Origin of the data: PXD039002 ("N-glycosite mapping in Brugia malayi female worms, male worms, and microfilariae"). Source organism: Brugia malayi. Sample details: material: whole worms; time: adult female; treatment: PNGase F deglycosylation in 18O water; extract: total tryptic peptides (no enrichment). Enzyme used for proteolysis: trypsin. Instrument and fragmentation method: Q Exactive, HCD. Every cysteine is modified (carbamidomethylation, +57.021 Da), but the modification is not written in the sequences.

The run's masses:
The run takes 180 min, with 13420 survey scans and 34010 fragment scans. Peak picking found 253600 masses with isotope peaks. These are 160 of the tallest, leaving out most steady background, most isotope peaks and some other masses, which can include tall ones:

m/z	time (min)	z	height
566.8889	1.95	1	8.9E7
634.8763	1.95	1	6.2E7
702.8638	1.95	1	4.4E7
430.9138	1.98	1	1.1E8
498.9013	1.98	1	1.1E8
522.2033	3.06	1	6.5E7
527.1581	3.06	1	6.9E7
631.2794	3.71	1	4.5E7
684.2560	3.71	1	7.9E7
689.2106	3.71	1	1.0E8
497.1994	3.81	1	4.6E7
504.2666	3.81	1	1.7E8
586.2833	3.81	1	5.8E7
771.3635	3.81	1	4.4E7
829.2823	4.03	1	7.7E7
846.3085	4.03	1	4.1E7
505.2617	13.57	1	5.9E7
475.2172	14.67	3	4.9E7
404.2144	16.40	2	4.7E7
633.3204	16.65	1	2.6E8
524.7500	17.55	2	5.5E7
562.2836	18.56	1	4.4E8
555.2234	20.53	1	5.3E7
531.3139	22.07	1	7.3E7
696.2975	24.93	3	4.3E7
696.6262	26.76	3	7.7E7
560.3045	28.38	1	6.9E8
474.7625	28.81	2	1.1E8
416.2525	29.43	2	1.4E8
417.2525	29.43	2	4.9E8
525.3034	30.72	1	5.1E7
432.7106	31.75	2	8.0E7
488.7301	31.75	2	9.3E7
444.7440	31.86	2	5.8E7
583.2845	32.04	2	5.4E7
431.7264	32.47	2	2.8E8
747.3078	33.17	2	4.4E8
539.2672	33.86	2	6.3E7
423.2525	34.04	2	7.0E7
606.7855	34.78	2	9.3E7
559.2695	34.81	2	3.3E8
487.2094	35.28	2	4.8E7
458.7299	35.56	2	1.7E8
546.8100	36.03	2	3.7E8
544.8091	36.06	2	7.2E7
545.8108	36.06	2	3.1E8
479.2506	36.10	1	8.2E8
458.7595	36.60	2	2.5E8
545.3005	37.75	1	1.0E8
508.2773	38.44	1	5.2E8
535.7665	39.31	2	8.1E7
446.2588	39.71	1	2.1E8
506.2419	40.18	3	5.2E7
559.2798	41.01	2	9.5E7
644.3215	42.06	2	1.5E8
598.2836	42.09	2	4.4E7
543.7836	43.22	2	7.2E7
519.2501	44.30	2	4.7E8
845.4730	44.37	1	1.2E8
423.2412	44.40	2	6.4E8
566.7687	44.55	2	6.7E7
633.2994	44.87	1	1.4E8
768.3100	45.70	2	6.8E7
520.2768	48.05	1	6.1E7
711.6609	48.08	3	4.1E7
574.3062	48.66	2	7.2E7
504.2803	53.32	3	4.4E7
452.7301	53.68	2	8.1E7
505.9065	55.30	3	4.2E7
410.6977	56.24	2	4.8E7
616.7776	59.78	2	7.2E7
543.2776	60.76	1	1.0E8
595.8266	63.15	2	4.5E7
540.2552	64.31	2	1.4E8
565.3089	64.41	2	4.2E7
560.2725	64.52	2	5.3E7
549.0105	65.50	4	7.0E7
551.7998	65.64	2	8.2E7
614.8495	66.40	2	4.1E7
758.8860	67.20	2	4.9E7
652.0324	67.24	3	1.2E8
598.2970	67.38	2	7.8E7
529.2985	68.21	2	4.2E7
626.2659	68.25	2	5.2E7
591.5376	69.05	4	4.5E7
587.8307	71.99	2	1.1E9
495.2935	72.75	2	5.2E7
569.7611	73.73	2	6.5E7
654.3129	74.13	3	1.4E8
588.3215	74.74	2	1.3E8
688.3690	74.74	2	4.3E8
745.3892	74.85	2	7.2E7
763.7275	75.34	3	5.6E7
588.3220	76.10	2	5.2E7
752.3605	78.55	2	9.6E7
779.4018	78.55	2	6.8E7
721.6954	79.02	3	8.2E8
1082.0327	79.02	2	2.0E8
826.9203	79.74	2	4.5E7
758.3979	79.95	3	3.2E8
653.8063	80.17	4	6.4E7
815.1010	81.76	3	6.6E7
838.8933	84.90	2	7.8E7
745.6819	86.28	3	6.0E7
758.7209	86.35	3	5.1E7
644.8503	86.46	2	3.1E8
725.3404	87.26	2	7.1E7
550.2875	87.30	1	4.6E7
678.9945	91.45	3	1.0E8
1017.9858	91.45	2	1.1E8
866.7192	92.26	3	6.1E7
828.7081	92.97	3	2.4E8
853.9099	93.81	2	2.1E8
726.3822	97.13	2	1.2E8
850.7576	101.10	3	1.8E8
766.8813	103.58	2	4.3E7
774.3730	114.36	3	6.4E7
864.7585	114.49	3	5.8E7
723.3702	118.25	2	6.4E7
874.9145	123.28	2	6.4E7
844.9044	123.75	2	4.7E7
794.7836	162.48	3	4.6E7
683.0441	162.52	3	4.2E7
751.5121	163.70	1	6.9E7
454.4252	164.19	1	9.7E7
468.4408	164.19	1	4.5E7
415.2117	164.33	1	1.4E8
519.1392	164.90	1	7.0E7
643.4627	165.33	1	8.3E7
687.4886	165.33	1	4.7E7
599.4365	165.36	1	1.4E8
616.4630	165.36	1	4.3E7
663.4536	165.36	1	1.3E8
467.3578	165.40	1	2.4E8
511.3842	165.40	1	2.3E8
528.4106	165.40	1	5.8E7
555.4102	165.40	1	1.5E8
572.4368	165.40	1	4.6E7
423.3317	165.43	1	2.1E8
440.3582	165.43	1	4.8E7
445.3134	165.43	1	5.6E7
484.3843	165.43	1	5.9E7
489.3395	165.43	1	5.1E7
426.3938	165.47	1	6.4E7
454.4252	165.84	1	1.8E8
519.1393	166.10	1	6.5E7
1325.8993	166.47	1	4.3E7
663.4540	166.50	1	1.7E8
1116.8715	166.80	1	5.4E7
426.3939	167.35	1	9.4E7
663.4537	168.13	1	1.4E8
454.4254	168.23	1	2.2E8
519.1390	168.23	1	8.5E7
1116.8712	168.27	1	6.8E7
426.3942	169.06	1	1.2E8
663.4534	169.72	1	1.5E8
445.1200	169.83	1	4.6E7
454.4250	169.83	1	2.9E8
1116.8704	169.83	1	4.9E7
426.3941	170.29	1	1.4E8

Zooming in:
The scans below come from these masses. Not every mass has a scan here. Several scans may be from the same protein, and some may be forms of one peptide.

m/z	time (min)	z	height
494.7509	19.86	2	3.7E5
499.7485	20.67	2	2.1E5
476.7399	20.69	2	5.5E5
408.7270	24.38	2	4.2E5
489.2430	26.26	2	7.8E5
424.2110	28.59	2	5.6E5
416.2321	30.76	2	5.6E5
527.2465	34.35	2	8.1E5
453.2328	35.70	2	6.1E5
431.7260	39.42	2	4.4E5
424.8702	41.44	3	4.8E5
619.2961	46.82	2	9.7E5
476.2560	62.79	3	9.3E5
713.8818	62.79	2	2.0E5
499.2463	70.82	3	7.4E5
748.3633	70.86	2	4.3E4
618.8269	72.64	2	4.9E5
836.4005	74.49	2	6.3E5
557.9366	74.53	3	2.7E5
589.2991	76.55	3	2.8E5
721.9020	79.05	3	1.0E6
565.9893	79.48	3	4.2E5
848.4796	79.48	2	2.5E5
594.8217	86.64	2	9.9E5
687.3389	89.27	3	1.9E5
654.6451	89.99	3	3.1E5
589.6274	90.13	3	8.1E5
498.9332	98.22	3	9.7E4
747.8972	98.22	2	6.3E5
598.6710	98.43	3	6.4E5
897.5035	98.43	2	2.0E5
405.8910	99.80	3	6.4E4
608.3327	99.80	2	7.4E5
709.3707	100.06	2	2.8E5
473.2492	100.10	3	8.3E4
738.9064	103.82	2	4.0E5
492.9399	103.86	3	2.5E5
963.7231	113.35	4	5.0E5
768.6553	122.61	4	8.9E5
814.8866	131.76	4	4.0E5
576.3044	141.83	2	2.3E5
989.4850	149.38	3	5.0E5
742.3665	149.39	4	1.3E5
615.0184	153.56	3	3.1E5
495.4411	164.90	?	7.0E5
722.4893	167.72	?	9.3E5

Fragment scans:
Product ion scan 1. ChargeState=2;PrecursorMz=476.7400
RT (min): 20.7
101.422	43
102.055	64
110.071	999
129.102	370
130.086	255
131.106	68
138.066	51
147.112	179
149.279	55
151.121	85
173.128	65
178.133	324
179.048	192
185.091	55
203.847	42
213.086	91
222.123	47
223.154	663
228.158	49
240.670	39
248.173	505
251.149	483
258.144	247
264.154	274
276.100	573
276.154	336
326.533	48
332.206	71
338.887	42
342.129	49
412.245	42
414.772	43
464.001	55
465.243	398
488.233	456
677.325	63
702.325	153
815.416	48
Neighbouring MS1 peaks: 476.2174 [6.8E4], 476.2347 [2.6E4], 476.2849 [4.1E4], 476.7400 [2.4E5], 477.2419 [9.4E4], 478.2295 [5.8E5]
Peak assignments: 102.055 (imm. E) | 110.071 (imm. H) | 129.102 (y1-H2O) | 130.086 (y1-NH3) | 147.112 (y1) | 185.091 (internal DP-CO) | 213.086 (internal DP) | 223.154 (a2) | 251.149 (b2) | 258.144 (y2-H2O) | 276.154 (y2) | 332.206 (b3-H2O) | 342.129 (internal PDE) | 465.243 (b4) | 488.233 (y4) | 677.325 (b6) | 702.325 (y6) | 815.416 (y7)
Ranking: {"HIVDPDEK": "confident"}

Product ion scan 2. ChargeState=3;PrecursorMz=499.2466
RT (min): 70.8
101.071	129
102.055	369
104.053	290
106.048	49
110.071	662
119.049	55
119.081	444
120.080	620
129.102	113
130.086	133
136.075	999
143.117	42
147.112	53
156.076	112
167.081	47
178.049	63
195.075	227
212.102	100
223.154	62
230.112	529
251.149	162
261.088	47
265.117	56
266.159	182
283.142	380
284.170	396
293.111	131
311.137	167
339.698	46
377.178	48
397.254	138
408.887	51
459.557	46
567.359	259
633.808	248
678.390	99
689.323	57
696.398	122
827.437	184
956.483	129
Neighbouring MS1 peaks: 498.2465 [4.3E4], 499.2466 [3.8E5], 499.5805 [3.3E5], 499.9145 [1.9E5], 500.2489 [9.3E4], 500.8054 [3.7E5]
Peak assignments: 101.071 (imm. Q) | 102.055 (imm. E) | 104.053 (imm. M) | 110.071 (imm. H) | 120.080 (imm. F) | 129.102 (y1-H2O) | 130.086 (y1-NH3) | 136.075 (imm. Y) | 147.112 (y1) | 212.102 (b2-H2O) | 223.154 (internal LH-CO) | 230.112 (b2) | 251.149 (internal LH) | 261.088 (internal EM) | 265.117 (internal YE-CO) | 266.159 (y2-H2O) | 283.142 (internal FY-CO) | 284.170 (y2) | 293.111 (internal YE) | 311.137 (internal FY) | 339.698 (y6-H2O(2+)) | 377.178 (b3) | 397.254 (y3) | 567.359 (y5) | 633.808 (y10(2+)) | 678.390 (y6-H2O) | 689.323 (y11-NH3(2+)) | 696.398 (y6) | 827.437 (y7) | 956.483 (y8)
Ranking: {"TQFYEMEGILHK": "confident"}

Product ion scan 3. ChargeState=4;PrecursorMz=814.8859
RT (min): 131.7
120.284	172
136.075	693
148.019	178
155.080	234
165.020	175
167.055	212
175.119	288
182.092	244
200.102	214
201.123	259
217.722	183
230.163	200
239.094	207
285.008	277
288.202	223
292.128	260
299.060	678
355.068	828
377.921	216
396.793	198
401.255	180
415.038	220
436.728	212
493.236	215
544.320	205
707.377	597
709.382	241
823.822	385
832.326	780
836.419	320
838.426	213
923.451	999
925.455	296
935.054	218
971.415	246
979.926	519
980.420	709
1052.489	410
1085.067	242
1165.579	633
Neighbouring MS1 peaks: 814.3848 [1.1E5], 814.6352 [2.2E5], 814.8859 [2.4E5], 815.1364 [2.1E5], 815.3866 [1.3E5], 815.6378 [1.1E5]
Peak assignments: 136.075 (imm. Y) | 175.119 (y1) | 182.092 (b2-H2O) | 200.102 (b2) | 201.123 (internal IS) | 288.202 (y2) | 292.128 (internal YQ) | 544.320 (y4) | 707.377 (y5) | 823.822 (b14-NH3(2+)) | 832.326 (b14(2+)) | 836.419 (y6) | 923.451 (y7) | 979.926 (b17-H2O(2+)) | 980.420 (b17-NH3(2+)) | 1052.489 (y8) | 1165.579 (y9)
Ranking: {"QAEISAEDTHEYCELLSILESEYQQLR via the M+2 peak": "probable"}

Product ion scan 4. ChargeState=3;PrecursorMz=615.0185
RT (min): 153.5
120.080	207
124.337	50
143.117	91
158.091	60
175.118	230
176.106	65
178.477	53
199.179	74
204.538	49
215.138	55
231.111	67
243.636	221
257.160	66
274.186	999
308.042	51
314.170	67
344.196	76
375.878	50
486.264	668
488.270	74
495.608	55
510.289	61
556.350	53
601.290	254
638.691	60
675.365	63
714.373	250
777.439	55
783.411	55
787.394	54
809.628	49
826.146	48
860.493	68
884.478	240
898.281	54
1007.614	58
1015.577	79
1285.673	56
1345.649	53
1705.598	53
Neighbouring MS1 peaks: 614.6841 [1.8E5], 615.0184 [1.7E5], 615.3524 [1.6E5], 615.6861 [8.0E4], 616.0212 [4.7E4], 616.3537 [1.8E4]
Peak assignments: 120.080 (imm. F) | 158.091 (y1-NH3) | 175.118 (y1) | 215.138 (internal TL) | 231.111 (b2-H2O) | 243.636 (y4(2+)) | 257.160 (y2-NH3) | 274.186 (y2) | 314.170 (internal LEA) | 344.196 (b3-H2O) | 486.264 (y4) | 601.290 (y5) | 675.365 (b6) | 714.373 (y6) | 884.478 (y8) | 1015.577 (b10)
Ranking: {"FTLLEAIAVGLLDPDVR via the M+1 peak": "confident"}

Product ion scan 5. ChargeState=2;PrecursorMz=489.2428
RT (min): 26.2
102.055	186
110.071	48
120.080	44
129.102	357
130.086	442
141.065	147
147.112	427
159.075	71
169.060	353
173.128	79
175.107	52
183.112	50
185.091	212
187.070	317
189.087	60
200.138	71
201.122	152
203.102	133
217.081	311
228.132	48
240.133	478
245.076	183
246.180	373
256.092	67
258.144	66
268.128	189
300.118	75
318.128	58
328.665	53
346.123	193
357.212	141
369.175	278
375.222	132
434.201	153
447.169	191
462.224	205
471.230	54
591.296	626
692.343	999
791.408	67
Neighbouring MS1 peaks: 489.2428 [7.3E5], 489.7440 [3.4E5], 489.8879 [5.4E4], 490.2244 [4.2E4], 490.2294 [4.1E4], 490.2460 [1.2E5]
Peak assignments: 102.055 (a1) | 129.102 (y1-H2O) | 130.086 (y1-NH3) | 147.112 (y1) | 159.075 (a2) | 169.060 (b2-H2O) | 173.128 (internal VT-CO) | 175.107 (internal TT-CO) | 183.112 (internal VT-H2O) | 185.091 (internal TT-H2O) | 187.070 (b2) | 189.087 (internal TD-CO) | 201.122 (internal VT) | 203.102 (internal TT) | 217.081 (internal TD) | 245.076 (internal DE) | 246.180 (y2) | 258.144 (a3) | 268.128 (b3-H2O) | 300.118 (internal TTD-H2O) | 318.128 (internal TTD) | 346.123 (internal TDE) | 357.212 (y3-H2O) | 369.175 (b4-H2O) | 375.222 (y3) | 447.169 (internal TTDE) | 591.296 (y5) | 692.343 (y6) | 791.408 (y7)
Ranking: {"EGVTTDEVK": "confident"}

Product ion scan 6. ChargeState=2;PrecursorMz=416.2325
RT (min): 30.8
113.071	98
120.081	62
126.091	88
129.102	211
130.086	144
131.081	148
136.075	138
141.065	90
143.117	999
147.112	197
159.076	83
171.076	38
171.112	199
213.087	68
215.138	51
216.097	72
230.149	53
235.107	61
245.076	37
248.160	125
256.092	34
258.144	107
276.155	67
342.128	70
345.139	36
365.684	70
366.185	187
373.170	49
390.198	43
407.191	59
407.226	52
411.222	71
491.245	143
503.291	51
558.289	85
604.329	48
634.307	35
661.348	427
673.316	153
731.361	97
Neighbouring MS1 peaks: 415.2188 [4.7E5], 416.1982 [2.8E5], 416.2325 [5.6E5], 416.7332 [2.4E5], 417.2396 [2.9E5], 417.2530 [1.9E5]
Peak assignments: 129.102 (y1-H2O) | 130.086 (y1-NH3) | 143.117 (a2) | 147.112 (y1) | 171.112 (b2) | 215.138 (internal IT) | 216.097 (internal TN) | 258.144 (y2-H2O) | 276.155 (y2) | 345.139 (internal TNE) | 373.170 (y3-NH3) | 390.198 (y3) | 407.226 (prec-H2O(2+)) | 491.245 (y4) | 604.329 (y5) | 661.348 (y6)
Ranking: {"GIGITNEK": "confident"}

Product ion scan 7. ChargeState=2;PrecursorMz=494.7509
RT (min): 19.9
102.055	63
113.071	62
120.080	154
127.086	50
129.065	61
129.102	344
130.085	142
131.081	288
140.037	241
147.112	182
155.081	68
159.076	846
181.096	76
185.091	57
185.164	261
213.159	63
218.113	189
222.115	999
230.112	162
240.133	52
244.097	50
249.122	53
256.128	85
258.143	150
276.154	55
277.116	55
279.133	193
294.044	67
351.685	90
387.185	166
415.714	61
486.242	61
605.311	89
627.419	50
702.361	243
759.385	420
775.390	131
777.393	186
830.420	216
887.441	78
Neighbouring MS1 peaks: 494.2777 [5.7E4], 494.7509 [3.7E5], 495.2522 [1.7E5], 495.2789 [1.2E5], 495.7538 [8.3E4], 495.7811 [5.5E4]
Peak assignments: 102.055 (imm. E) | 127.086 (internal GP-CO) | 129.065 (internal GA) | 129.102 (y1-H2O) | 130.085 (y1-NH3) | 131.081 (a2) | 147.112 (y1) | 155.081 (internal GP) | 159.076 (b2) | 230.112 (b3) | 256.128 (internal GPT) | 258.143 (y2-H2O) | 276.154 (y2) | 351.685 (y6(2+)) | 387.185 (y3-H2O) | 415.714 (y8(2+)) | 605.311 (y5) | 702.361 (y6) | 759.385 (y7) | 830.420 (y8) | 887.441 (y9)
Ranking: {"TGAGPTVEEK": "confident"}

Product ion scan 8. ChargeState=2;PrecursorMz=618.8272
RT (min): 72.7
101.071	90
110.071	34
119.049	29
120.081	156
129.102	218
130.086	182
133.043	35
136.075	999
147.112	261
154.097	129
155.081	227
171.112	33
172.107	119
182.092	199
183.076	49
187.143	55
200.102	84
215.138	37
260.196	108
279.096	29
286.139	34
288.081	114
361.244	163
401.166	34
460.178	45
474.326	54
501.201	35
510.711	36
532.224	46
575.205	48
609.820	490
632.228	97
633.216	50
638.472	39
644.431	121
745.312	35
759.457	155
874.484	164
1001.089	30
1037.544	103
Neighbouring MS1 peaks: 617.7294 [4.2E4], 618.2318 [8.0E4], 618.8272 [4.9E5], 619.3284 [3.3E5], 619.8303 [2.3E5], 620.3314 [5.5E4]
Peak assignments: 101.071 (a1) | 129.102 (y1-H2O) | 130.086 (y1-NH3) | 136.075 (imm. Y) | 147.112 (y1) | 171.112 (internal GL) | 172.107 (a2) | 182.092 (b2-H2O) | 183.076 (b2-NH3) | 187.143 (internal LT-CO) | 200.102 (b2) | 215.138 (internal LT) | 260.196 (y2) | 279.096 (internal YD) | 286.139 (internal DGL) | 288.081 (internal DDG) | 361.244 (y3) | 401.166 (internal DDGL) | 460.178 (b4-H2O) | 474.326 (y4) | 575.205 (b5-H2O) | 609.820 (prec-H2O(2+)) | 632.228 (b6-H2O) | 633.216 (b6-NH3) | 644.431 (y6) | 745.312 (b7-H2O) | 759.457 (y7) | 874.484 (y8) | 1037.544 (y9)
Ranking: {"QAYDDGLLTLK": "confident"}

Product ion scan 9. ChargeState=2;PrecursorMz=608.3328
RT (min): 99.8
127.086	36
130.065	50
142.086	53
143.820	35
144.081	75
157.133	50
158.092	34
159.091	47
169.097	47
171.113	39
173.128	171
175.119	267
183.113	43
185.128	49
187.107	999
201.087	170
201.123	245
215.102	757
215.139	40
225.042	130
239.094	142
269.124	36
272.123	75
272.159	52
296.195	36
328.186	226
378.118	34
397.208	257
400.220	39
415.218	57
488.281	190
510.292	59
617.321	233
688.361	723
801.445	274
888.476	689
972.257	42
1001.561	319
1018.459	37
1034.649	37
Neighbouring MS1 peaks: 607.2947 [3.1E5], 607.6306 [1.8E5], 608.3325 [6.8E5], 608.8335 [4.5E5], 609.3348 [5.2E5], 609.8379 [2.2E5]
Peak assignments: 157.133 (internal IA-CO) | 158.092 (y1-NH3) | 173.128 (internal IS-CO) | 175.119 (y1) | 183.113 (internal IS-H2O) | 185.128 (internal IA) | 187.107 (a2) | 201.087 (internal AE) | 201.123 (internal IS) | 215.102 (b2) | 272.123 (internal AEA) | 272.159 (internal SIA) | 328.186 (b3) | 397.208 (b4-H2O) | 400.220 (y3-NH3) | 415.218 (b4) | 488.281 (y4) | 510.292 (b5-H2O) | 617.321 (y5) | 688.361 (y6) | 801.445 (y7) | 888.476 (y8) | 1001.561 (y9)
Ranking: {"DVISIAEALER": "confident"}

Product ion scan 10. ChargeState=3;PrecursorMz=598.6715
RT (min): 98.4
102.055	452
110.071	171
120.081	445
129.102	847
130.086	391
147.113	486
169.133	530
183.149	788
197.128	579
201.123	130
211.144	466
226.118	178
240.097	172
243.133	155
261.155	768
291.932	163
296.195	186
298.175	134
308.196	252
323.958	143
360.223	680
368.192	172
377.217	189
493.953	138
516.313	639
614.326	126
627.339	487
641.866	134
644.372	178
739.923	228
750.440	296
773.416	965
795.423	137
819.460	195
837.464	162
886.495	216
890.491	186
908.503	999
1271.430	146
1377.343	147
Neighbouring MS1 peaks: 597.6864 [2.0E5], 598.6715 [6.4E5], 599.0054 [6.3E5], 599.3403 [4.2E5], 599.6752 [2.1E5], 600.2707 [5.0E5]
Peak assignments: 102.055 (imm. E) | 129.102 (y1-H2O) | 130.086 (y1-NH3) | 147.113 (y1) | 183.149 (a2) | 201.123 (internal LS) | 211.144 (b2) | 243.133 (internal LE) | 261.155 (y2) | 298.175 (internal PLS) | 308.196 (b3) | 360.223 (y3) | 516.313 (y5) | 627.339 (y6-NH3) | 644.372 (y6) | 750.440 (b7) | 773.416 (y7) | 819.460 (b8-H2O) | 837.464 (b8) | 886.495 (y8) | 890.491 (b9-H2O) | 908.503 (b9)
Ranking: {"LPPLSLESAIEQGVVNK": "confident"}

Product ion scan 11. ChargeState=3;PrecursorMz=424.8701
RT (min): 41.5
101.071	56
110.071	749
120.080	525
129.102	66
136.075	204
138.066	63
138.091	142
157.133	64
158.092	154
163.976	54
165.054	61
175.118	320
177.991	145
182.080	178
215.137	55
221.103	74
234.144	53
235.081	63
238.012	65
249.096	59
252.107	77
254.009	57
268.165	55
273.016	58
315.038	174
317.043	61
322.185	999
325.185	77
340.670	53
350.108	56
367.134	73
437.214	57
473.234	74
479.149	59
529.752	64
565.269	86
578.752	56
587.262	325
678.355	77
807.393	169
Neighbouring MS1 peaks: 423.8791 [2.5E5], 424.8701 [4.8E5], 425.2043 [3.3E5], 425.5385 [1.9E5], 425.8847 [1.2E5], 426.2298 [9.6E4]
Peak assignments: 101.071 (imm. Q) | 110.071 (imm. H) | 120.080 (imm. F) | 158.092 (y1-NH3) | 175.118 (y1) | 252.107 (internal NH) | 322.185 (y2) | 367.134 (internal DNH) | 437.214 (y3) | 529.752 (y8(2+)) | 565.269 (y4) | 578.752 (y9-NH3(2+)) | 587.262 (y9(2+)) | 678.355 (y5) | 807.393 (y6)
Ranking: {"VDNHEIQDFR": "confident"}

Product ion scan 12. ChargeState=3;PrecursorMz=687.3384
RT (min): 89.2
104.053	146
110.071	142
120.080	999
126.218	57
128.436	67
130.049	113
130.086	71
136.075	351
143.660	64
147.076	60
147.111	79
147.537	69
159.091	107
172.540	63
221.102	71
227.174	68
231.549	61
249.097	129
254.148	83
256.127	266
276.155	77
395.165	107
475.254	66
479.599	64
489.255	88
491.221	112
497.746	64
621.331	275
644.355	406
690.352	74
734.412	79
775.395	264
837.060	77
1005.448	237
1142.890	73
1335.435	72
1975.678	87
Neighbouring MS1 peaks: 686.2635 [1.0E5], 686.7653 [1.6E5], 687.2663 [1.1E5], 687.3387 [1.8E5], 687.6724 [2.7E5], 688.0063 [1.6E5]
Peak assignments: 104.053 (imm. M) | 110.071 (imm. H) | 120.080 (imm. F) | 130.086 (y1-NH3) | 147.111 (y1) | 227.174 (internal IL) | 249.097 (b2-NH3) | 256.127 (internal PAS) | 276.155 (y2) | 395.165 (b3) | 491.221 (b4-NH3) | 621.331 (b5) | 644.355 (y6) | 734.412 (b6) | 775.395 (y7) | 1005.448 (y9)
Ranking: {"QHEILLSSFDDMPASLEK": "probable"}

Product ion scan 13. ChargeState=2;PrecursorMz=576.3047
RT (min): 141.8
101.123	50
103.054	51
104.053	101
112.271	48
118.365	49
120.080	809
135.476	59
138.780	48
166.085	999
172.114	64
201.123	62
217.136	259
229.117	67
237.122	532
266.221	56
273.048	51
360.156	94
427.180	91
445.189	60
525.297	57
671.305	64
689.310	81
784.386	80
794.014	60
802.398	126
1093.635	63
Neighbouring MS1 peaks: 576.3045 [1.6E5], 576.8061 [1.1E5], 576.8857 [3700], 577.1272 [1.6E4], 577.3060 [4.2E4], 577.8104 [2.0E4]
Peak assignments: 104.053 (imm. M) | 120.080 (imm. F) | 166.085 (y1) | 201.123 (internal LD-CO) | 217.136 (a2) | 229.117 (internal LD) | 237.122 (y2) | 360.156 (b3) | 445.189 (internal DLDT) | 671.305 (b6-H2O) | 689.310 (b6) | 784.386 (b7-H2O) | 802.398 (b7)
Ranking: {"MLDLDTLIAF": "confident"}

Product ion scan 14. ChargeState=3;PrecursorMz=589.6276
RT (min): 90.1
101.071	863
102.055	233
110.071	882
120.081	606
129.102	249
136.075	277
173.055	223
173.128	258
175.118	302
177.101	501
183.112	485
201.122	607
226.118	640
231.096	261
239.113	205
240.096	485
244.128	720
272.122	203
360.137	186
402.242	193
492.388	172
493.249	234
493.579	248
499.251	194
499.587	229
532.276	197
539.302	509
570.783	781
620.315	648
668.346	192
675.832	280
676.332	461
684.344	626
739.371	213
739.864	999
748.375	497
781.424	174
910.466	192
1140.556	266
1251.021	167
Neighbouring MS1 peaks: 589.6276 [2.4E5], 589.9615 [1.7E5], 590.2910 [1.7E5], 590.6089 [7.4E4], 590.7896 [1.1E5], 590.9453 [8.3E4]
Peak assignments: 101.071 (imm. Q) | 102.055 (imm. E) | 110.071 (imm. H) | 173.055 (b2) | 173.128 (internal VT-CO) | 175.118 (y1) | 183.112 (internal VT-H2O) | 201.122 (internal VT) | 231.096 (internal TE) | 244.128 (a3) | 272.122 (b3) | 360.137 (internal TEE) | 402.242 (y3) | 499.251 (y12(3+)) | 499.587 (y12(3+) 13C) | 532.276 (y13(3+)) | 539.302 (y4) | 570.783 (y9(2+)) | 620.315 (y10(2+)) | 668.346 (y5) | 675.832 (y11-NH3(2+)) | 676.332 (y11-NH3(2+) 13C) | 684.344 (y11(2+)) | 739.371 (y12-H2O(2+)) | 748.375 (y12(2+)) | 781.424 (y6) | 910.466 (y7) | 1140.556 (y9)
Ranking: {"N[Deamidated]GVQQVTEELEHLNR": "confident"}

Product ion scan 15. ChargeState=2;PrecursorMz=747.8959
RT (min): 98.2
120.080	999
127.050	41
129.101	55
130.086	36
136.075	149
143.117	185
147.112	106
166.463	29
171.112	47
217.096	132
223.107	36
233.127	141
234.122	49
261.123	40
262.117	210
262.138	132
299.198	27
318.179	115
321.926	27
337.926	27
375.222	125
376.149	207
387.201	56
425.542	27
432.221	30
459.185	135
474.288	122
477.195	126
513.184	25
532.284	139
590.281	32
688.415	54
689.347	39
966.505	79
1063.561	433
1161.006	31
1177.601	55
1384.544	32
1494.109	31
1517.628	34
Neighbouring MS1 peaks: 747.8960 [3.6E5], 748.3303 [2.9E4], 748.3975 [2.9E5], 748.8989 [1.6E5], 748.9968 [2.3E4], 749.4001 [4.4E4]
Peak assignments: 120.080 (imm. F) | 129.101 (y1-H2O) | 130.086 (y1-NH3) | 136.075 (imm. Y) | 143.117 (a2) | 147.112 (y1) | 171.112 (b2) | 233.127 (internal PY-CO) | 234.122 (internal FN-CO) | 261.123 (internal PY) | 262.117 (internal FN) | 262.138 (y2) | 318.179 (b3) | 375.222 (y3) | 376.149 (internal PYD) | 432.221 (b4) | 474.288 (y4) | 477.195 (internal PYDT) | 532.284 (y9(2+)) | 590.281 (internal PYDTI) | 688.415 (y6) | 689.347 (internal PYDTIV) | 966.505 (y8) | 1063.561 (y9) | 1177.601 (y10)
Ranking: {"GLFNPYDTIVLDK": "confident"}

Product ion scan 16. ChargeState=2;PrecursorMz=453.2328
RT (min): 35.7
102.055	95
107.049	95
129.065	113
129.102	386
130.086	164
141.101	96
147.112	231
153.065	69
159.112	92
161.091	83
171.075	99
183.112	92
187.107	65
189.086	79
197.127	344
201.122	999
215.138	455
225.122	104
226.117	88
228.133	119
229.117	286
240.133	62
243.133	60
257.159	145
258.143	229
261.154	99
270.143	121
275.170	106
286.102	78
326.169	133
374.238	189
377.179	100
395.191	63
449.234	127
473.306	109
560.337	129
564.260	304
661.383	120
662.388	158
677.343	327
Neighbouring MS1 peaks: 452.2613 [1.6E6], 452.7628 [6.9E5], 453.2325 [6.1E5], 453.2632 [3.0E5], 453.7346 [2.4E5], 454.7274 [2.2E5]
Peak assignments: 129.102 (y1-H2O) | 130.086 (y1-NH3) | 147.112 (y1) | 201.122 (a2) | 225.122 (y4(2+)) | 229.117 (b2) | 261.154 (y2) | 449.234 (y4) | 564.260 (y5) | 677.343 (y6)
Ranking: {"DLIDSTNK": "confident"}

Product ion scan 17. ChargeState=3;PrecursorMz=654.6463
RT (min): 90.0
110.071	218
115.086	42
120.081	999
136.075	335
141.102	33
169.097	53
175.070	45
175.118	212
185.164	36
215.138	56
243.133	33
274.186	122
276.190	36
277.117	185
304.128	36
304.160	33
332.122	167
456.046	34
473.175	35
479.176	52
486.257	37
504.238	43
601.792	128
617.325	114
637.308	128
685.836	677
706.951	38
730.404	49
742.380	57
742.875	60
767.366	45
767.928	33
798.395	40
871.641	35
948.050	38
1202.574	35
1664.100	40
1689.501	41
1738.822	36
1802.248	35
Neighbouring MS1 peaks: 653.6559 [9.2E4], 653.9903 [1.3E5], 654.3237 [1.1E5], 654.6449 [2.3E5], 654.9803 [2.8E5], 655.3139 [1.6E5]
Peak assignments: 110.071 (imm. H) | 120.081 (imm. F) | 136.075 (imm. Y) | 141.102 (internal PA-CO) | 169.097 (internal PA) | 175.070 (a2) | 175.118 (y1) | 215.138 (internal EI-CO) | 243.133 (internal EI) | 277.117 (internal FE) | 304.160 (y2) | 332.122 (b3-H2O) | 473.175 (internal N[Deamidated]GYH) | 479.176 (b4) | 504.238 (y4) | 601.792 (y10(2+)) | 617.325 (y5) | 637.308 (y11(2+)) | 685.836 (y12(2+)) | 730.404 (y6) | 742.380 (y13(2+)) | 742.875 (y13(2+) 13C) | 798.395 (y14-NH3(2+)) | 1202.574 (y10)
Ranking: {"DSFEIPAN[Deamidated]GYHILEAER": "probable"}

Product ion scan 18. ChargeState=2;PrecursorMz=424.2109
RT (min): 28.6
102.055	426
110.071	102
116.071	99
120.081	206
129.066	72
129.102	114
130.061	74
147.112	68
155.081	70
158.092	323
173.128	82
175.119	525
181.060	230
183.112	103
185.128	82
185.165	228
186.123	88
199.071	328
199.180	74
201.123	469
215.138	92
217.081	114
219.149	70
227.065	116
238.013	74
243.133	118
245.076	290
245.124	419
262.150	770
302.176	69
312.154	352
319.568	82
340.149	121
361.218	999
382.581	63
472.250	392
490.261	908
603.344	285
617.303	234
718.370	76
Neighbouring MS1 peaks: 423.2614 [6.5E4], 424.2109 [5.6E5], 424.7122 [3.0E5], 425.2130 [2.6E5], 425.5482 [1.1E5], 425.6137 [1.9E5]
Peak assignments: 102.055 (a1) | 158.092 (y1-NH3) | 175.119 (y1) | 215.138 (internal IE-CO) | 217.081 (a2) | 227.065 (b2-H2O) | 243.133 (internal IE) | 245.076 (b2) | 245.124 (y2-NH3) | 262.150 (y2) | 302.176 (y5(2+)) | 340.149 (b3-H2O) | 361.218 (y3) | 472.250 (y4-H2O) | 490.261 (y4) | 603.344 (y5) | 718.370 (y6)
Ranking: {"EDIEVSR": "confident"}

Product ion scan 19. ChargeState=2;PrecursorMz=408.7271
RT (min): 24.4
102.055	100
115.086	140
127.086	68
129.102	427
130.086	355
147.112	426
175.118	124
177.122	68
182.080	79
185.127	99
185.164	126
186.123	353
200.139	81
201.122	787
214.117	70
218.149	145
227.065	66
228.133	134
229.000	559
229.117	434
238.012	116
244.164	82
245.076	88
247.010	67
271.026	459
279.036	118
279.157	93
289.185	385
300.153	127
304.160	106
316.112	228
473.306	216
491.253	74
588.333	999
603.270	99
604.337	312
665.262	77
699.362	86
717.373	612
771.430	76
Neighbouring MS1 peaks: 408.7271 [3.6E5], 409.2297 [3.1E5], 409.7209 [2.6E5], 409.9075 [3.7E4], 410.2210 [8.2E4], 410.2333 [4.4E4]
Peak assignments: 102.055 (imm. E) | 129.102 (y1-H2O) | 130.086 (y1-NH3) | 147.112 (y1) | 185.127 (internal AI) | 200.139 (y2-H2O) | 201.122 (a2) | 218.149 (y2) | 227.065 (internal ED-H2O) | 229.117 (b2) | 245.076 (internal ED) | 289.185 (y3) | 300.153 (internal DAI) | 316.112 (internal EDA) | 473.306 (y5) | 588.333 (y6) | 699.362 (y7-H2O) | 717.373 (y7)
Ranking: {"VEDAIAAK": "confident"}

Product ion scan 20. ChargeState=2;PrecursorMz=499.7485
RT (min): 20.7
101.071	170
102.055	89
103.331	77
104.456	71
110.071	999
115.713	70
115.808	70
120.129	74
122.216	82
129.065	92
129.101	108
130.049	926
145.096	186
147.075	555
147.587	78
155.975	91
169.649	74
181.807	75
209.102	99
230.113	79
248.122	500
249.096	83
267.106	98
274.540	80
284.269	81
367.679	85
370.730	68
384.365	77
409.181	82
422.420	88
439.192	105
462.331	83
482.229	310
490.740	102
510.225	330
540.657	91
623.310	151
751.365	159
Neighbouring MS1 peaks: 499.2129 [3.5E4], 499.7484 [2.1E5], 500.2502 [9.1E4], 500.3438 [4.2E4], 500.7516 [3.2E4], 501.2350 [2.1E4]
Peak assignments: 101.071 (imm. Q) | 102.055 (imm. E) | 110.071 (imm. H) | 129.065 (y1-H2O) | 130.049 (y1-NH3) | 145.096 (a2) | 147.075 (y1) | 209.102 (internal HA) | 230.113 (y2-H2O) | 248.122 (y2) | 249.096 (internal EH-H2O) | 267.106 (internal EH) | 409.181 (internal AEHA) | 439.192 (b4) | 482.229 (a5) | 490.740 (prec-H2O(2+)) | 510.225 (b5) | 623.310 (b6) | 751.365 (b7)
Ranking: {"TAEHALQTQ": "confident"}

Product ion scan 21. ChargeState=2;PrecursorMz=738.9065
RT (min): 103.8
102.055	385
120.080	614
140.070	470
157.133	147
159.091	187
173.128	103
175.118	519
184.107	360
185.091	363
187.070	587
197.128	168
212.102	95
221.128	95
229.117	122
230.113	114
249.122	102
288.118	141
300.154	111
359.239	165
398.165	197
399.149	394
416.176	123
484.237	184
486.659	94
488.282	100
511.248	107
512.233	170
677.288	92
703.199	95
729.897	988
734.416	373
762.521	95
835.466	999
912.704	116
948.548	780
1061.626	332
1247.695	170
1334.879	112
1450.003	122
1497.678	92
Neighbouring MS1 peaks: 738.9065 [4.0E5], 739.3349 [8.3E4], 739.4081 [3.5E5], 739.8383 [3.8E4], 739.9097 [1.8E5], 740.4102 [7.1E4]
Peak assignments: 102.055 (imm. E) | 120.080 (imm. F) | 175.118 (y1) | 187.070 (internal GE) | 212.102 (b2-H2O) | 221.128 (internal TF-CO) | 229.117 (internal VE) | 230.113 (b2) | 249.122 (internal TF) | 288.118 (internal TGE) | 300.154 (internal GEI) | 359.239 (y3) | 398.165 (b4-H2O) | 399.149 (b4-NH3) | 416.176 (b4) | 488.282 (y4) | 511.248 (b5-H2O) | 512.233 (b5-NH3) | 729.897 (prec-H2O(2+)) | 734.416 (y6) | 835.466 (y7) | 948.548 (y8) | 1061.626 (y9) | 1247.695 (y11)
Ranking: {"QTGEILTFVEAIR": "confident"}

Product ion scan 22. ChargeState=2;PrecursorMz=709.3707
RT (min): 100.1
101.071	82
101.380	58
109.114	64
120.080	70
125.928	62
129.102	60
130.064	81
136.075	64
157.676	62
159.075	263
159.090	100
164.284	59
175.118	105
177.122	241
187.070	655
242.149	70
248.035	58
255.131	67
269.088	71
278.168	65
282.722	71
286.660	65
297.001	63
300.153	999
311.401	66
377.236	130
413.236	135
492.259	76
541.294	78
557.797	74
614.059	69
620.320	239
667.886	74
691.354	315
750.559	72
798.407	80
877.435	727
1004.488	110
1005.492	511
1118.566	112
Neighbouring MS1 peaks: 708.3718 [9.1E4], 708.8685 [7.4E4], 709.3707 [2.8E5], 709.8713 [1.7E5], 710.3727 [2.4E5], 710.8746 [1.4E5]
Peak assignments: 101.071 (imm. Q) | 159.075 (a2) | 159.090 (imm. W) | 175.118 (y1) | 187.070 (b2) | 300.153 (b3) | 413.236 (b4) | 541.294 (b5) | 798.407 (b7)
Ranking: {"DALLQWAQDVTR via the M+2 peak": "confident"}

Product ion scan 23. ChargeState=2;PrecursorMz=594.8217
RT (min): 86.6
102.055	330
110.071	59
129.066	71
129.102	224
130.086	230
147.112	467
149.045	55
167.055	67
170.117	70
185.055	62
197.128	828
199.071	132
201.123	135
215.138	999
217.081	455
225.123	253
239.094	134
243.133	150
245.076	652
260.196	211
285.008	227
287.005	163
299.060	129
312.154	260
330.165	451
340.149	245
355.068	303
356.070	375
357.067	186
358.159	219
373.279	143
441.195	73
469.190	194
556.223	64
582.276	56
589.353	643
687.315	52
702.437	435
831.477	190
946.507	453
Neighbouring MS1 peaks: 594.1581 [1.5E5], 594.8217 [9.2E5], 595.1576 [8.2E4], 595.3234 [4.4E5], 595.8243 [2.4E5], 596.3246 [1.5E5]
Peak assignments: 102.055 (a1) | 129.102 (y1-H2O) | 130.086 (y1-NH3) | 147.112 (y1) | 199.071 (internal SE-H2O) | 201.123 (internal IS) | 215.138 (a2) | 217.081 (internal SE) | 225.123 (b2-H2O) | 243.133 (b2) | 245.076 (internal DE) | 260.196 (y2) | 330.165 (a3) | 340.149 (b3-H2O) | 358.159 (b3) | 373.279 (y3) | 469.190 (b4-H2O) | 582.276 (b5-H2O) | 589.353 (y5) | 687.315 (b6) | 702.437 (y6) | 831.477 (y7) | 946.507 (y8)
Ranking: {"ELDEISELIK": "confident"}

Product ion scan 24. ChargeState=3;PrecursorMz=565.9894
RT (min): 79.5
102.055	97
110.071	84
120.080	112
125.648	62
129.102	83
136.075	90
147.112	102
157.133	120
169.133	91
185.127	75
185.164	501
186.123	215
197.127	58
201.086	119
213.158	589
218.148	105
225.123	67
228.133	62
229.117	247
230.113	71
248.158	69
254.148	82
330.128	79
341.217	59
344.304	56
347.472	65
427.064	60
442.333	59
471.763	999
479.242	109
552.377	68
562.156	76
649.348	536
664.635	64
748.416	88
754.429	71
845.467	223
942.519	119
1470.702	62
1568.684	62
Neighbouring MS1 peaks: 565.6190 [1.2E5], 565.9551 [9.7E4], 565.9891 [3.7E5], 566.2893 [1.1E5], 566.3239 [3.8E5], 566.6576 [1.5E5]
Peak assignments: 102.055 (imm. E) | 129.102 (y1-H2O) | 147.112 (y1) | 169.133 (internal PV-CO) | 185.164 (a2) | 197.127 (internal PV) | 201.086 (internal EA) | 213.158 (b2) | 228.133 (internal GLG) | 229.117 (internal VE) | 248.158 (y2) | 254.148 (internal PVG) | 330.128 (internal EAE) | 471.763 (y10(2+)) | 479.242 (y5) | 649.348 (y7) | 748.416 (y8) | 754.429 (b7) | 845.467 (y9) | 942.519 (y10)
Ranking: {"IVLVEAEPPVGLGSSTK": "confident"}

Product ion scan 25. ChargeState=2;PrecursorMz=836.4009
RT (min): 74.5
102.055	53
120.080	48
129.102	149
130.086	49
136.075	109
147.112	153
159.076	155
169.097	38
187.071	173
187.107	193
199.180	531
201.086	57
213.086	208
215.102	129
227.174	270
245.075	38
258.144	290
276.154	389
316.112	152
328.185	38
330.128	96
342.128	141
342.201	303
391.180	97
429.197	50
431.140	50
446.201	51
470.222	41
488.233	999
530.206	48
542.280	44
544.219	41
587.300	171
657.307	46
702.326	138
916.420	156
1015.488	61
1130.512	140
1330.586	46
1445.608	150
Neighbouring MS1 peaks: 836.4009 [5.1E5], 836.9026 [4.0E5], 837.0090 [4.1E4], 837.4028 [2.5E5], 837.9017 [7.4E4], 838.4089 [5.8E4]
Peak assignments: 102.055 (imm. E) | 129.102 (y1-H2O) | 130.086 (y1-NH3) | 147.112 (y1) | 159.076 (internal DA-CO) | 187.071 (internal DA) | 187.107 (internal DV-CO) | 199.180 (a2) | 201.086 (internal AE) | 213.086 (internal PD) | 215.102 (internal DV) | 227.174 (b2) | 245.075 (internal ED) | 258.144 (y2-H2O) | 276.154 (y2) | 316.112 (internal DAE) | 330.128 (internal DVD) | 342.128 (internal PDE) | 342.201 (b3) | 391.180 (y3) | 429.197 (internal LDAE) | 431.140 (internal DAED) | 470.222 (y4-H2O) | 488.233 (y4) | 542.280 (b5) | 587.300 (y5) | 657.307 (b6) | 702.326 (y6) | 916.420 (y8) | 1015.488 (y9) | 1130.512 (y10) | 1330.586 (y12) | 1445.608 (y13)
Ranking: {"LLDAEDVDVDVPDEK": "confident"}

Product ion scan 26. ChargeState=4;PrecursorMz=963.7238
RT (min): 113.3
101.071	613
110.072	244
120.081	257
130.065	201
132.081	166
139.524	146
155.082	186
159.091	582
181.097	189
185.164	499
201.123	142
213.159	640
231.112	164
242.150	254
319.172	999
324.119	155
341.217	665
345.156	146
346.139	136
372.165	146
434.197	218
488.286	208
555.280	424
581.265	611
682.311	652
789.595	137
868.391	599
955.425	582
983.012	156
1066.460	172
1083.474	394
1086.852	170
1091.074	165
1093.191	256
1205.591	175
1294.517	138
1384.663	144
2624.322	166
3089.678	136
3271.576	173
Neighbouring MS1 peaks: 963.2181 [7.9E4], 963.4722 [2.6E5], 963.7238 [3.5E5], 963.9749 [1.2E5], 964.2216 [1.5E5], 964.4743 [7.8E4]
Peak assignments: 101.071 (imm. Q) | 110.072 (imm. H) | 120.081 (imm. F) | 155.082 (internal PG) | 159.091 (imm. W) | 185.164 (a2) | 201.123 (internal IS) | 213.159 (b2) | 242.150 (internal IQ) | 319.172 (y3) | 341.217 (b3) | 372.165 (internal SFH) | 434.197 (y4) | 488.286 (b4) | 581.265 (y5) | 682.311 (y6) | 868.391 (y7) | 955.425 (y8) | 983.012 (b19-NH3(2+)) | 1066.460 (y9-NH3) | 1083.474 (y9)
Ranking: {"VIQFSPGSEAIISFHPIGTPTVEETEQSWTFDSGR via the M+2 peak": "probable"}

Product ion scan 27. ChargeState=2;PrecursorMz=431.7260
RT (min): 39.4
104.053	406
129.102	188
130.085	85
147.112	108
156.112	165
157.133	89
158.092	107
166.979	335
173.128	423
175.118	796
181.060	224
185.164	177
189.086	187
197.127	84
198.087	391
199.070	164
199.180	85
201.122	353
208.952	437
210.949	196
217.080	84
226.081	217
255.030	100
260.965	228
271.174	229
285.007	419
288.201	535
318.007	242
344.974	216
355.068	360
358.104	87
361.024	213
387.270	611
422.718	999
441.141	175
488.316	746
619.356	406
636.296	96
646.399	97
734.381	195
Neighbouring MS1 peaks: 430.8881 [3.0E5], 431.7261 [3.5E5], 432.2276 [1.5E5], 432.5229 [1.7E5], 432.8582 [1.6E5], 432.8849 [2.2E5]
Peak assignments: 104.053 (imm. M) | 158.092 (y1-NH3) | 173.128 (internal TV-CO) | 175.118 (y1) | 201.122 (internal TV) | 226.081 (b2-H2O) | 271.174 (y2-NH3) | 288.201 (y2) | 358.104 (b3-NH3) | 387.270 (y3) | 422.718 (prec-H2O(2+)) | 488.316 (y4) | 619.356 (y5) | 734.381 (y6)
Ranking: {"QDMTVIR": "confident"}

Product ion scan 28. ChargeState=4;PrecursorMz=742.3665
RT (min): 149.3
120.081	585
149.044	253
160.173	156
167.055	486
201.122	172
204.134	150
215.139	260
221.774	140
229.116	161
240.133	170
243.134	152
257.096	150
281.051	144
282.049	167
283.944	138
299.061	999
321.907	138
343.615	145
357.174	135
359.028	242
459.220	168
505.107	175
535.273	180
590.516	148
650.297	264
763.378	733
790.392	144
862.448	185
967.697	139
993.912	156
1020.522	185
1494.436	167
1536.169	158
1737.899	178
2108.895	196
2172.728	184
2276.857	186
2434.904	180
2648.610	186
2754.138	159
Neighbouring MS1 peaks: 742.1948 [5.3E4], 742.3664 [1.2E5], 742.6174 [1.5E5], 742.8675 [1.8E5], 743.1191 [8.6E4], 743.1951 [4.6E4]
Peak assignments: 120.081 (imm. F) | 204.134 (y2) | 215.139 (a2) | 243.134 (b2) | 357.174 (internal ENI) | 459.220 (b4-H2O) | 535.273 (y5) | 650.297 (y6) | 763.378 (y7) | 790.392 (b7) | 862.448 (y8) | 1020.522 (y10)
Ranking: {"ELSFLEAIDENIINDTEGTVLDTETGK": "probable"}

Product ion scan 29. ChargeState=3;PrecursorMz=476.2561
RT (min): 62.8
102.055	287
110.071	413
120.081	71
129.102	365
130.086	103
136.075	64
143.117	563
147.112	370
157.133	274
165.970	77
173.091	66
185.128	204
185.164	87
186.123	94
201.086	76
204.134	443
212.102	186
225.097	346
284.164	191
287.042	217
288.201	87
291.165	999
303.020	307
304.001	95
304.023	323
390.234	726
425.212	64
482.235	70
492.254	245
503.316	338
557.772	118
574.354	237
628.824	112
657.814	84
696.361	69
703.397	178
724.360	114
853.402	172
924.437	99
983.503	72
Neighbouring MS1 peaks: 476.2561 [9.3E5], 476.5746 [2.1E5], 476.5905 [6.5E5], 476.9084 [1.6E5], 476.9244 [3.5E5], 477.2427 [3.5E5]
Peak assignments: 102.055 (imm. E) | 110.071 (imm. H) | 129.102 (y1-H2O) | 130.086 (y1-NH3) | 143.117 (a2) | 147.112 (y1) | 157.133 (internal AL-CO) | 173.091 (internal EA-CO) | 185.128 (internal AL) | 186.123 (y2-H2O) | 201.086 (internal EA) | 204.134 (y2) | 225.097 (internal SH) | 291.165 (y3) | 390.234 (y4) | 425.212 (internal LSHS) | 482.235 (b5) | 503.316 (y5) | 574.354 (y6) | 628.824 (y12(2+)) | 696.361 (a7) | 703.397 (y7) | 724.360 (b7) | 853.402 (b8) | 924.437 (b9)
Ranking: {"GLSHSLEEALVSGK": "confident"}

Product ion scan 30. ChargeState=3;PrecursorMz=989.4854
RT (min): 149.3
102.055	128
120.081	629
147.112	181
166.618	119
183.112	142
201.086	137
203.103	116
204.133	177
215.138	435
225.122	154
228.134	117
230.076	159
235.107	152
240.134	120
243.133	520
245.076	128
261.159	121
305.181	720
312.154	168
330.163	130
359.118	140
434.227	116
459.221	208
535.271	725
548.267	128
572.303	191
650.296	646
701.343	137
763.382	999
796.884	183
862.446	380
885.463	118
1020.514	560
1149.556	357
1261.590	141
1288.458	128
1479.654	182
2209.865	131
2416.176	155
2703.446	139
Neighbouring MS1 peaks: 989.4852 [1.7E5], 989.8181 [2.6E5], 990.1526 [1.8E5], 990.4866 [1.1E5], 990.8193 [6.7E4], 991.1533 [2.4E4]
Same neutral mass as scan 28, in a different charge state and at about the same time. Recurring here: scan 28's b2, y2, y5, y6, y7, y8 and y10.
Peak assignments: 102.055 (a1) | 120.081 (imm. F) | 147.112 (y1) | 201.086 (internal EA) | 204.133 (y2) | 215.138 (a2) | 225.122 (b2-H2O) | 228.134 (internal NI) | 230.076 (internal ND) | 235.107 (internal SF) | 243.133 (b2) | 245.076 (internal DE) | 261.159 (internal FL) | 305.181 (y3) | 312.154 (b3-H2O) | 330.163 (b3) | 359.118 (internal DEN) | 434.227 (y4) | 459.221 (b4-H2O) | 535.271 (y5) | 572.303 (b5-H2O) | 650.296 (y6) | 701.343 (b6-H2O) | 763.382 (y7) | 796.884 (y15(2+)) | 862.446 (y8) | 885.463 (b8-H2O) | 1020.514 (y10) | 1149.556 (y11) | 1261.590 (b11)
Ranking: {"ELSFLEAIDENIINDTEGTVLDTETGK": "confident"}

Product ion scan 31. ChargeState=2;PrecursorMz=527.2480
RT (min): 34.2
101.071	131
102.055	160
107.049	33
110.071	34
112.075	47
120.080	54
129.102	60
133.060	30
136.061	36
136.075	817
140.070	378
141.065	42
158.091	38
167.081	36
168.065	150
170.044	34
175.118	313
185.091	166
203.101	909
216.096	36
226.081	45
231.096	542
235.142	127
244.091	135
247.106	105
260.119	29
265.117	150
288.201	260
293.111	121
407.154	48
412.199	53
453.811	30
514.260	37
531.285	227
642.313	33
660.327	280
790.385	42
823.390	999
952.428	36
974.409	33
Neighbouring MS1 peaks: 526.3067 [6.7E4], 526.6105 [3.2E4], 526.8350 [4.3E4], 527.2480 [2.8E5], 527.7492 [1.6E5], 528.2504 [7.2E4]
Peak assignments: 102.055 (imm. E) | 136.075 (imm. Y) | 158.091 (y1-NH3) | 175.118 (y1) | 203.101 (a2) | 216.096 (internal EN-CO) | 226.081 (internal EN-H2O) | 231.096 (b2) | 244.091 (internal EN) | 265.117 (internal EY-CO) | 288.201 (y2) | 293.111 (internal EY) | 407.154 (internal YEN) | 412.199 (y6(2+)) | 514.260 (y4-NH3) | 531.285 (y4) | 642.313 (y5-H2O) | 660.327 (y5) | 823.390 (y6) | 952.428 (y7)
Ranking: {"TEYENEIR": "probable"}

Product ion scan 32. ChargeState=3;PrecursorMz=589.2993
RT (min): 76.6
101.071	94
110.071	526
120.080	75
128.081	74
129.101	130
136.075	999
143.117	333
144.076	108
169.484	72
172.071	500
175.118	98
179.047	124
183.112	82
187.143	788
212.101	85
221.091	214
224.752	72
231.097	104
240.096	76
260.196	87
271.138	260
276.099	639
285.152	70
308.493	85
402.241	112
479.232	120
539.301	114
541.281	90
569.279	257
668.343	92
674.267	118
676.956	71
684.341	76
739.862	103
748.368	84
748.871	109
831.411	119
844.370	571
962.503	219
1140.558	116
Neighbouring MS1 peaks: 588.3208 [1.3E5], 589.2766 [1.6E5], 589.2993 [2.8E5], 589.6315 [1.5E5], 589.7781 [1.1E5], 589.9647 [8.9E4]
Relative to scan 14, the neutral mass is about 0.98 Da lighter. The peaks in common include that scan's y1, y3, y4, y5, y9, y11(2+) and y12(2+). Moved by the same mass: that scan's b2 to 172.071, b3 to 271.138.
Peak assignments: 101.071 (imm. Q) | 110.071 (imm. H) | 144.076 (a2) | 172.071 (b2) | 175.118 (y1) | 271.138 (b3) | 285.152 (internal GVQ) | 402.241 (y3) | 539.301 (y4) | 668.343 (y5) | 684.341 (y11(2+)) | 739.862 (y12-NH3(2+)) | 748.368 (y12(2+)) | 748.871 (y12(2+) 13C) | 1140.558 (y9)
Ranking: {"NGVQQVTEELEHLNR": "confident"}

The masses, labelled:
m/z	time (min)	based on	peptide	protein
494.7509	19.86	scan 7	TGAGPTVEEK	Calponin-homology (CH) domain-containing protein (A0A4E9FH07)
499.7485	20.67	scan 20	TAEHALQTQ	Calponin-homology (CH) domain-containing protein (A0A4E9FH07)
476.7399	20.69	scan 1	HIVDPDEK	Calponin-homology (CH) domain-containing protein (A0A4E9FH07)
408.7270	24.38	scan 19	VEDAIAAK	Calponin-homology (CH) domain-containing protein (A0A4E9FH07)
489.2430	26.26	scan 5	EGVTTDEVK	Calponin-homology (CH) domain-containing protein (A0A4E9FH07)
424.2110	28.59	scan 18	EDIEVSR	Calponin-homology (CH) domain-containing protein (A0A4E9FH07)
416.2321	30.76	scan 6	GIGITNEK	Calponin-homology (CH) domain-containing protein (A0A4E9FH07)
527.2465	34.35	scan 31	TEYENEIR	Calponin-homology (CH) domain-containing protein (A0A4E9FH07)
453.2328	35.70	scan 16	DLIDSTNK	Calponin-homology (CH) domain-containing protein (A0A4E9FH07)
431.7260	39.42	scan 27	QDMTVIR	Calponin-homology (CH) domain-containing protein (A0A4E9FH07)
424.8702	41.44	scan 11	VDNHEIQDFR	Calponin-homology (CH) domain-containing protein (A0A4E9FH07)
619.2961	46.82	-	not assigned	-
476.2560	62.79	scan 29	GLSHSLEEALVSGK	Calponin-homology (CH) domain-containing protein (A0A4E9FH07)
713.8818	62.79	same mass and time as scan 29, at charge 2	GLSHSLEEALVSGK	Calponin-homology (CH) domain-containing protein (A0A4E9FH07)
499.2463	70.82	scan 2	TQFYEMEGILHK	Calponin-homology (CH) domain-containing protein (A0A4E9FH07)
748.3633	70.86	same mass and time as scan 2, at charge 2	TQFYEMEGILHK	Calponin-homology (CH) domain-containing protein (A0A4E9FH07)
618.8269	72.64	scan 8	QAYDDGLLTLK	Calponin-homology (CH) domain-containing protein (A0A4E9FH07)
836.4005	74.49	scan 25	LLDAEDVDVDVPDEK	Calponin-homology (CH) domain-containing protein (A0A4E9FH07)
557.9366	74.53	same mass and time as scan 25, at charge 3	LLDAEDVDVDVPDEK	Calponin-homology (CH) domain-containing protein (A0A4E9FH07)
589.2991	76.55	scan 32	NGVQQVTEELEHLNR	Calponin-homology (CH) domain-containing protein (A0A4E9FH07)
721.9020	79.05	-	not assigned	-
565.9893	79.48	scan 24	IVLVEAEPPVGLGSSTK	Calponin-homology (CH) domain-containing protein (A0A4E9FH07)
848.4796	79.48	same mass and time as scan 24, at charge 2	IVLVEAEPPVGLGSSTK	Calponin-homology (CH) domain-containing protein (A0A4E9FH07)
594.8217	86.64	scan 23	ELDEISELIK	Calponin-homology (CH) domain-containing protein (A0A4E9FH07)
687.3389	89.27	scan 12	QHEILLSSFDDMPASLEK	Calponin-homology (CH) domain-containing protein (A0A4E9FH07)
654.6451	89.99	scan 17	DSFEIPAN[Deamidated]GYHILEAER	Calponin-homology (CH) domain-containing protein (A0A4E9FH07)
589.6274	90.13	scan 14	N[Deamidated]GVQQVTEELEHLNR	Calponin-homology (CH) domain-containing protein (A0A4E9FH07)
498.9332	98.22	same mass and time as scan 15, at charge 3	GLFNPYDTIVLDK	Calponin-homology (CH) domain-containing protein (A0A4E9FH07)
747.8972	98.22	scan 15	GLFNPYDTIVLDK	Calponin-homology (CH) domain-containing protein (A0A4E9FH07)
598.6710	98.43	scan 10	LPPLSLESAIEQGVVNK	Calponin-homology (CH) domain-containing protein (A0A4E9FH07)
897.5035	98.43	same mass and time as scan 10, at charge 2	LPPLSLESAIEQGVVNK	Calponin-homology (CH) domain-containing protein (A0A4E9FH07)
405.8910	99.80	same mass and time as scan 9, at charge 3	DVISIAEALER	Calponin-homology (CH) domain-containing protein (A0A4E9FH07)
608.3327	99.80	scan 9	DVISIAEALER	Calponin-homology (CH) domain-containing protein (A0A4E9FH07)
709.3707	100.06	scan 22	DALLQWAQDVTR via the M+2 peak	Calponin-homology (CH) domain-containing protein (A0A4E9FH07)
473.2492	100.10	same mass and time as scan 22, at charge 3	DALLQWAQDVTR via the M+2 peak	Calponin-homology (CH) domain-containing protein (A0A4E9FH07)
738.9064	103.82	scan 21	QTGEILTFVEAIR	Calponin-homology (CH) domain-containing protein (A0A4E9FH07)
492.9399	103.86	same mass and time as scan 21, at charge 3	QTGEILTFVEAIR	Calponin-homology (CH) domain-containing protein (A0A4E9FH07)
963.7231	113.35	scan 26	VIQFSPGSEAIISFHPIGTPTVEETEQSWTFDSGR via the M+2 peak	Calponin-homology (CH) domain-containing protein (A0A4E9FH07)
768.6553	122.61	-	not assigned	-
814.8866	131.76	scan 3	QAEISAEDTHEYCELLSILESEYQQLR via the M+2 peak	Calponin-homology (CH) domain-containing protein (A0A4E9FH07)
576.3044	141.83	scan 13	MLDLDTLIAF	Calponin-homology (CH) domain-containing protein (A0A4E9FH07)
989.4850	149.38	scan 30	ELSFLEAIDENIINDTEGTVLDTETGK	Calponin-homology (CH) domain-containing protein (A0A4E9FH07)
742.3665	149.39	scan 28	ELSFLEAIDENIINDTEGTVLDTETGK	Calponin-homology (CH) domain-containing protein (A0A4E9FH07)
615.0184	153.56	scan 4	FTLLEAIAVGLLDPDVR via the M+1 peak	Calponin-homology (CH) domain-containing protein (A0A4E9FH07)
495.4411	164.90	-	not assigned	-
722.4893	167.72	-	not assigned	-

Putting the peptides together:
- Scans 1, 2, 3, 4, 5, 6, 7, 8, 9, 10, 11, 12, 13, 14, 15, 16, 17, 18, 19, 20, 21, 22, 23, 24, 25, 26, 27, 28, 29, 30, 31 and 32: 30 peptides of Calponin-homology (CH) domain-containing protein (Bm7639, A0A4E9FH07). These scans cover residues 354-365, 429-443, 593-600, 749-758, 768-794, 801-810, 825-831, 955-964, 1278-1295, 1370-1378, 1383-1390, 1483-1497, 1742-1766, 1876-1892, 2037-2044, 2054-2089, 2199-2205, 2232-2242, 2277-2285, 2334-2343, 2400-2416, 2497-2513, 2515-2549, 2704-2716, 2721-2747, 2764-2777 and 2795-2802 of its 3649 residues.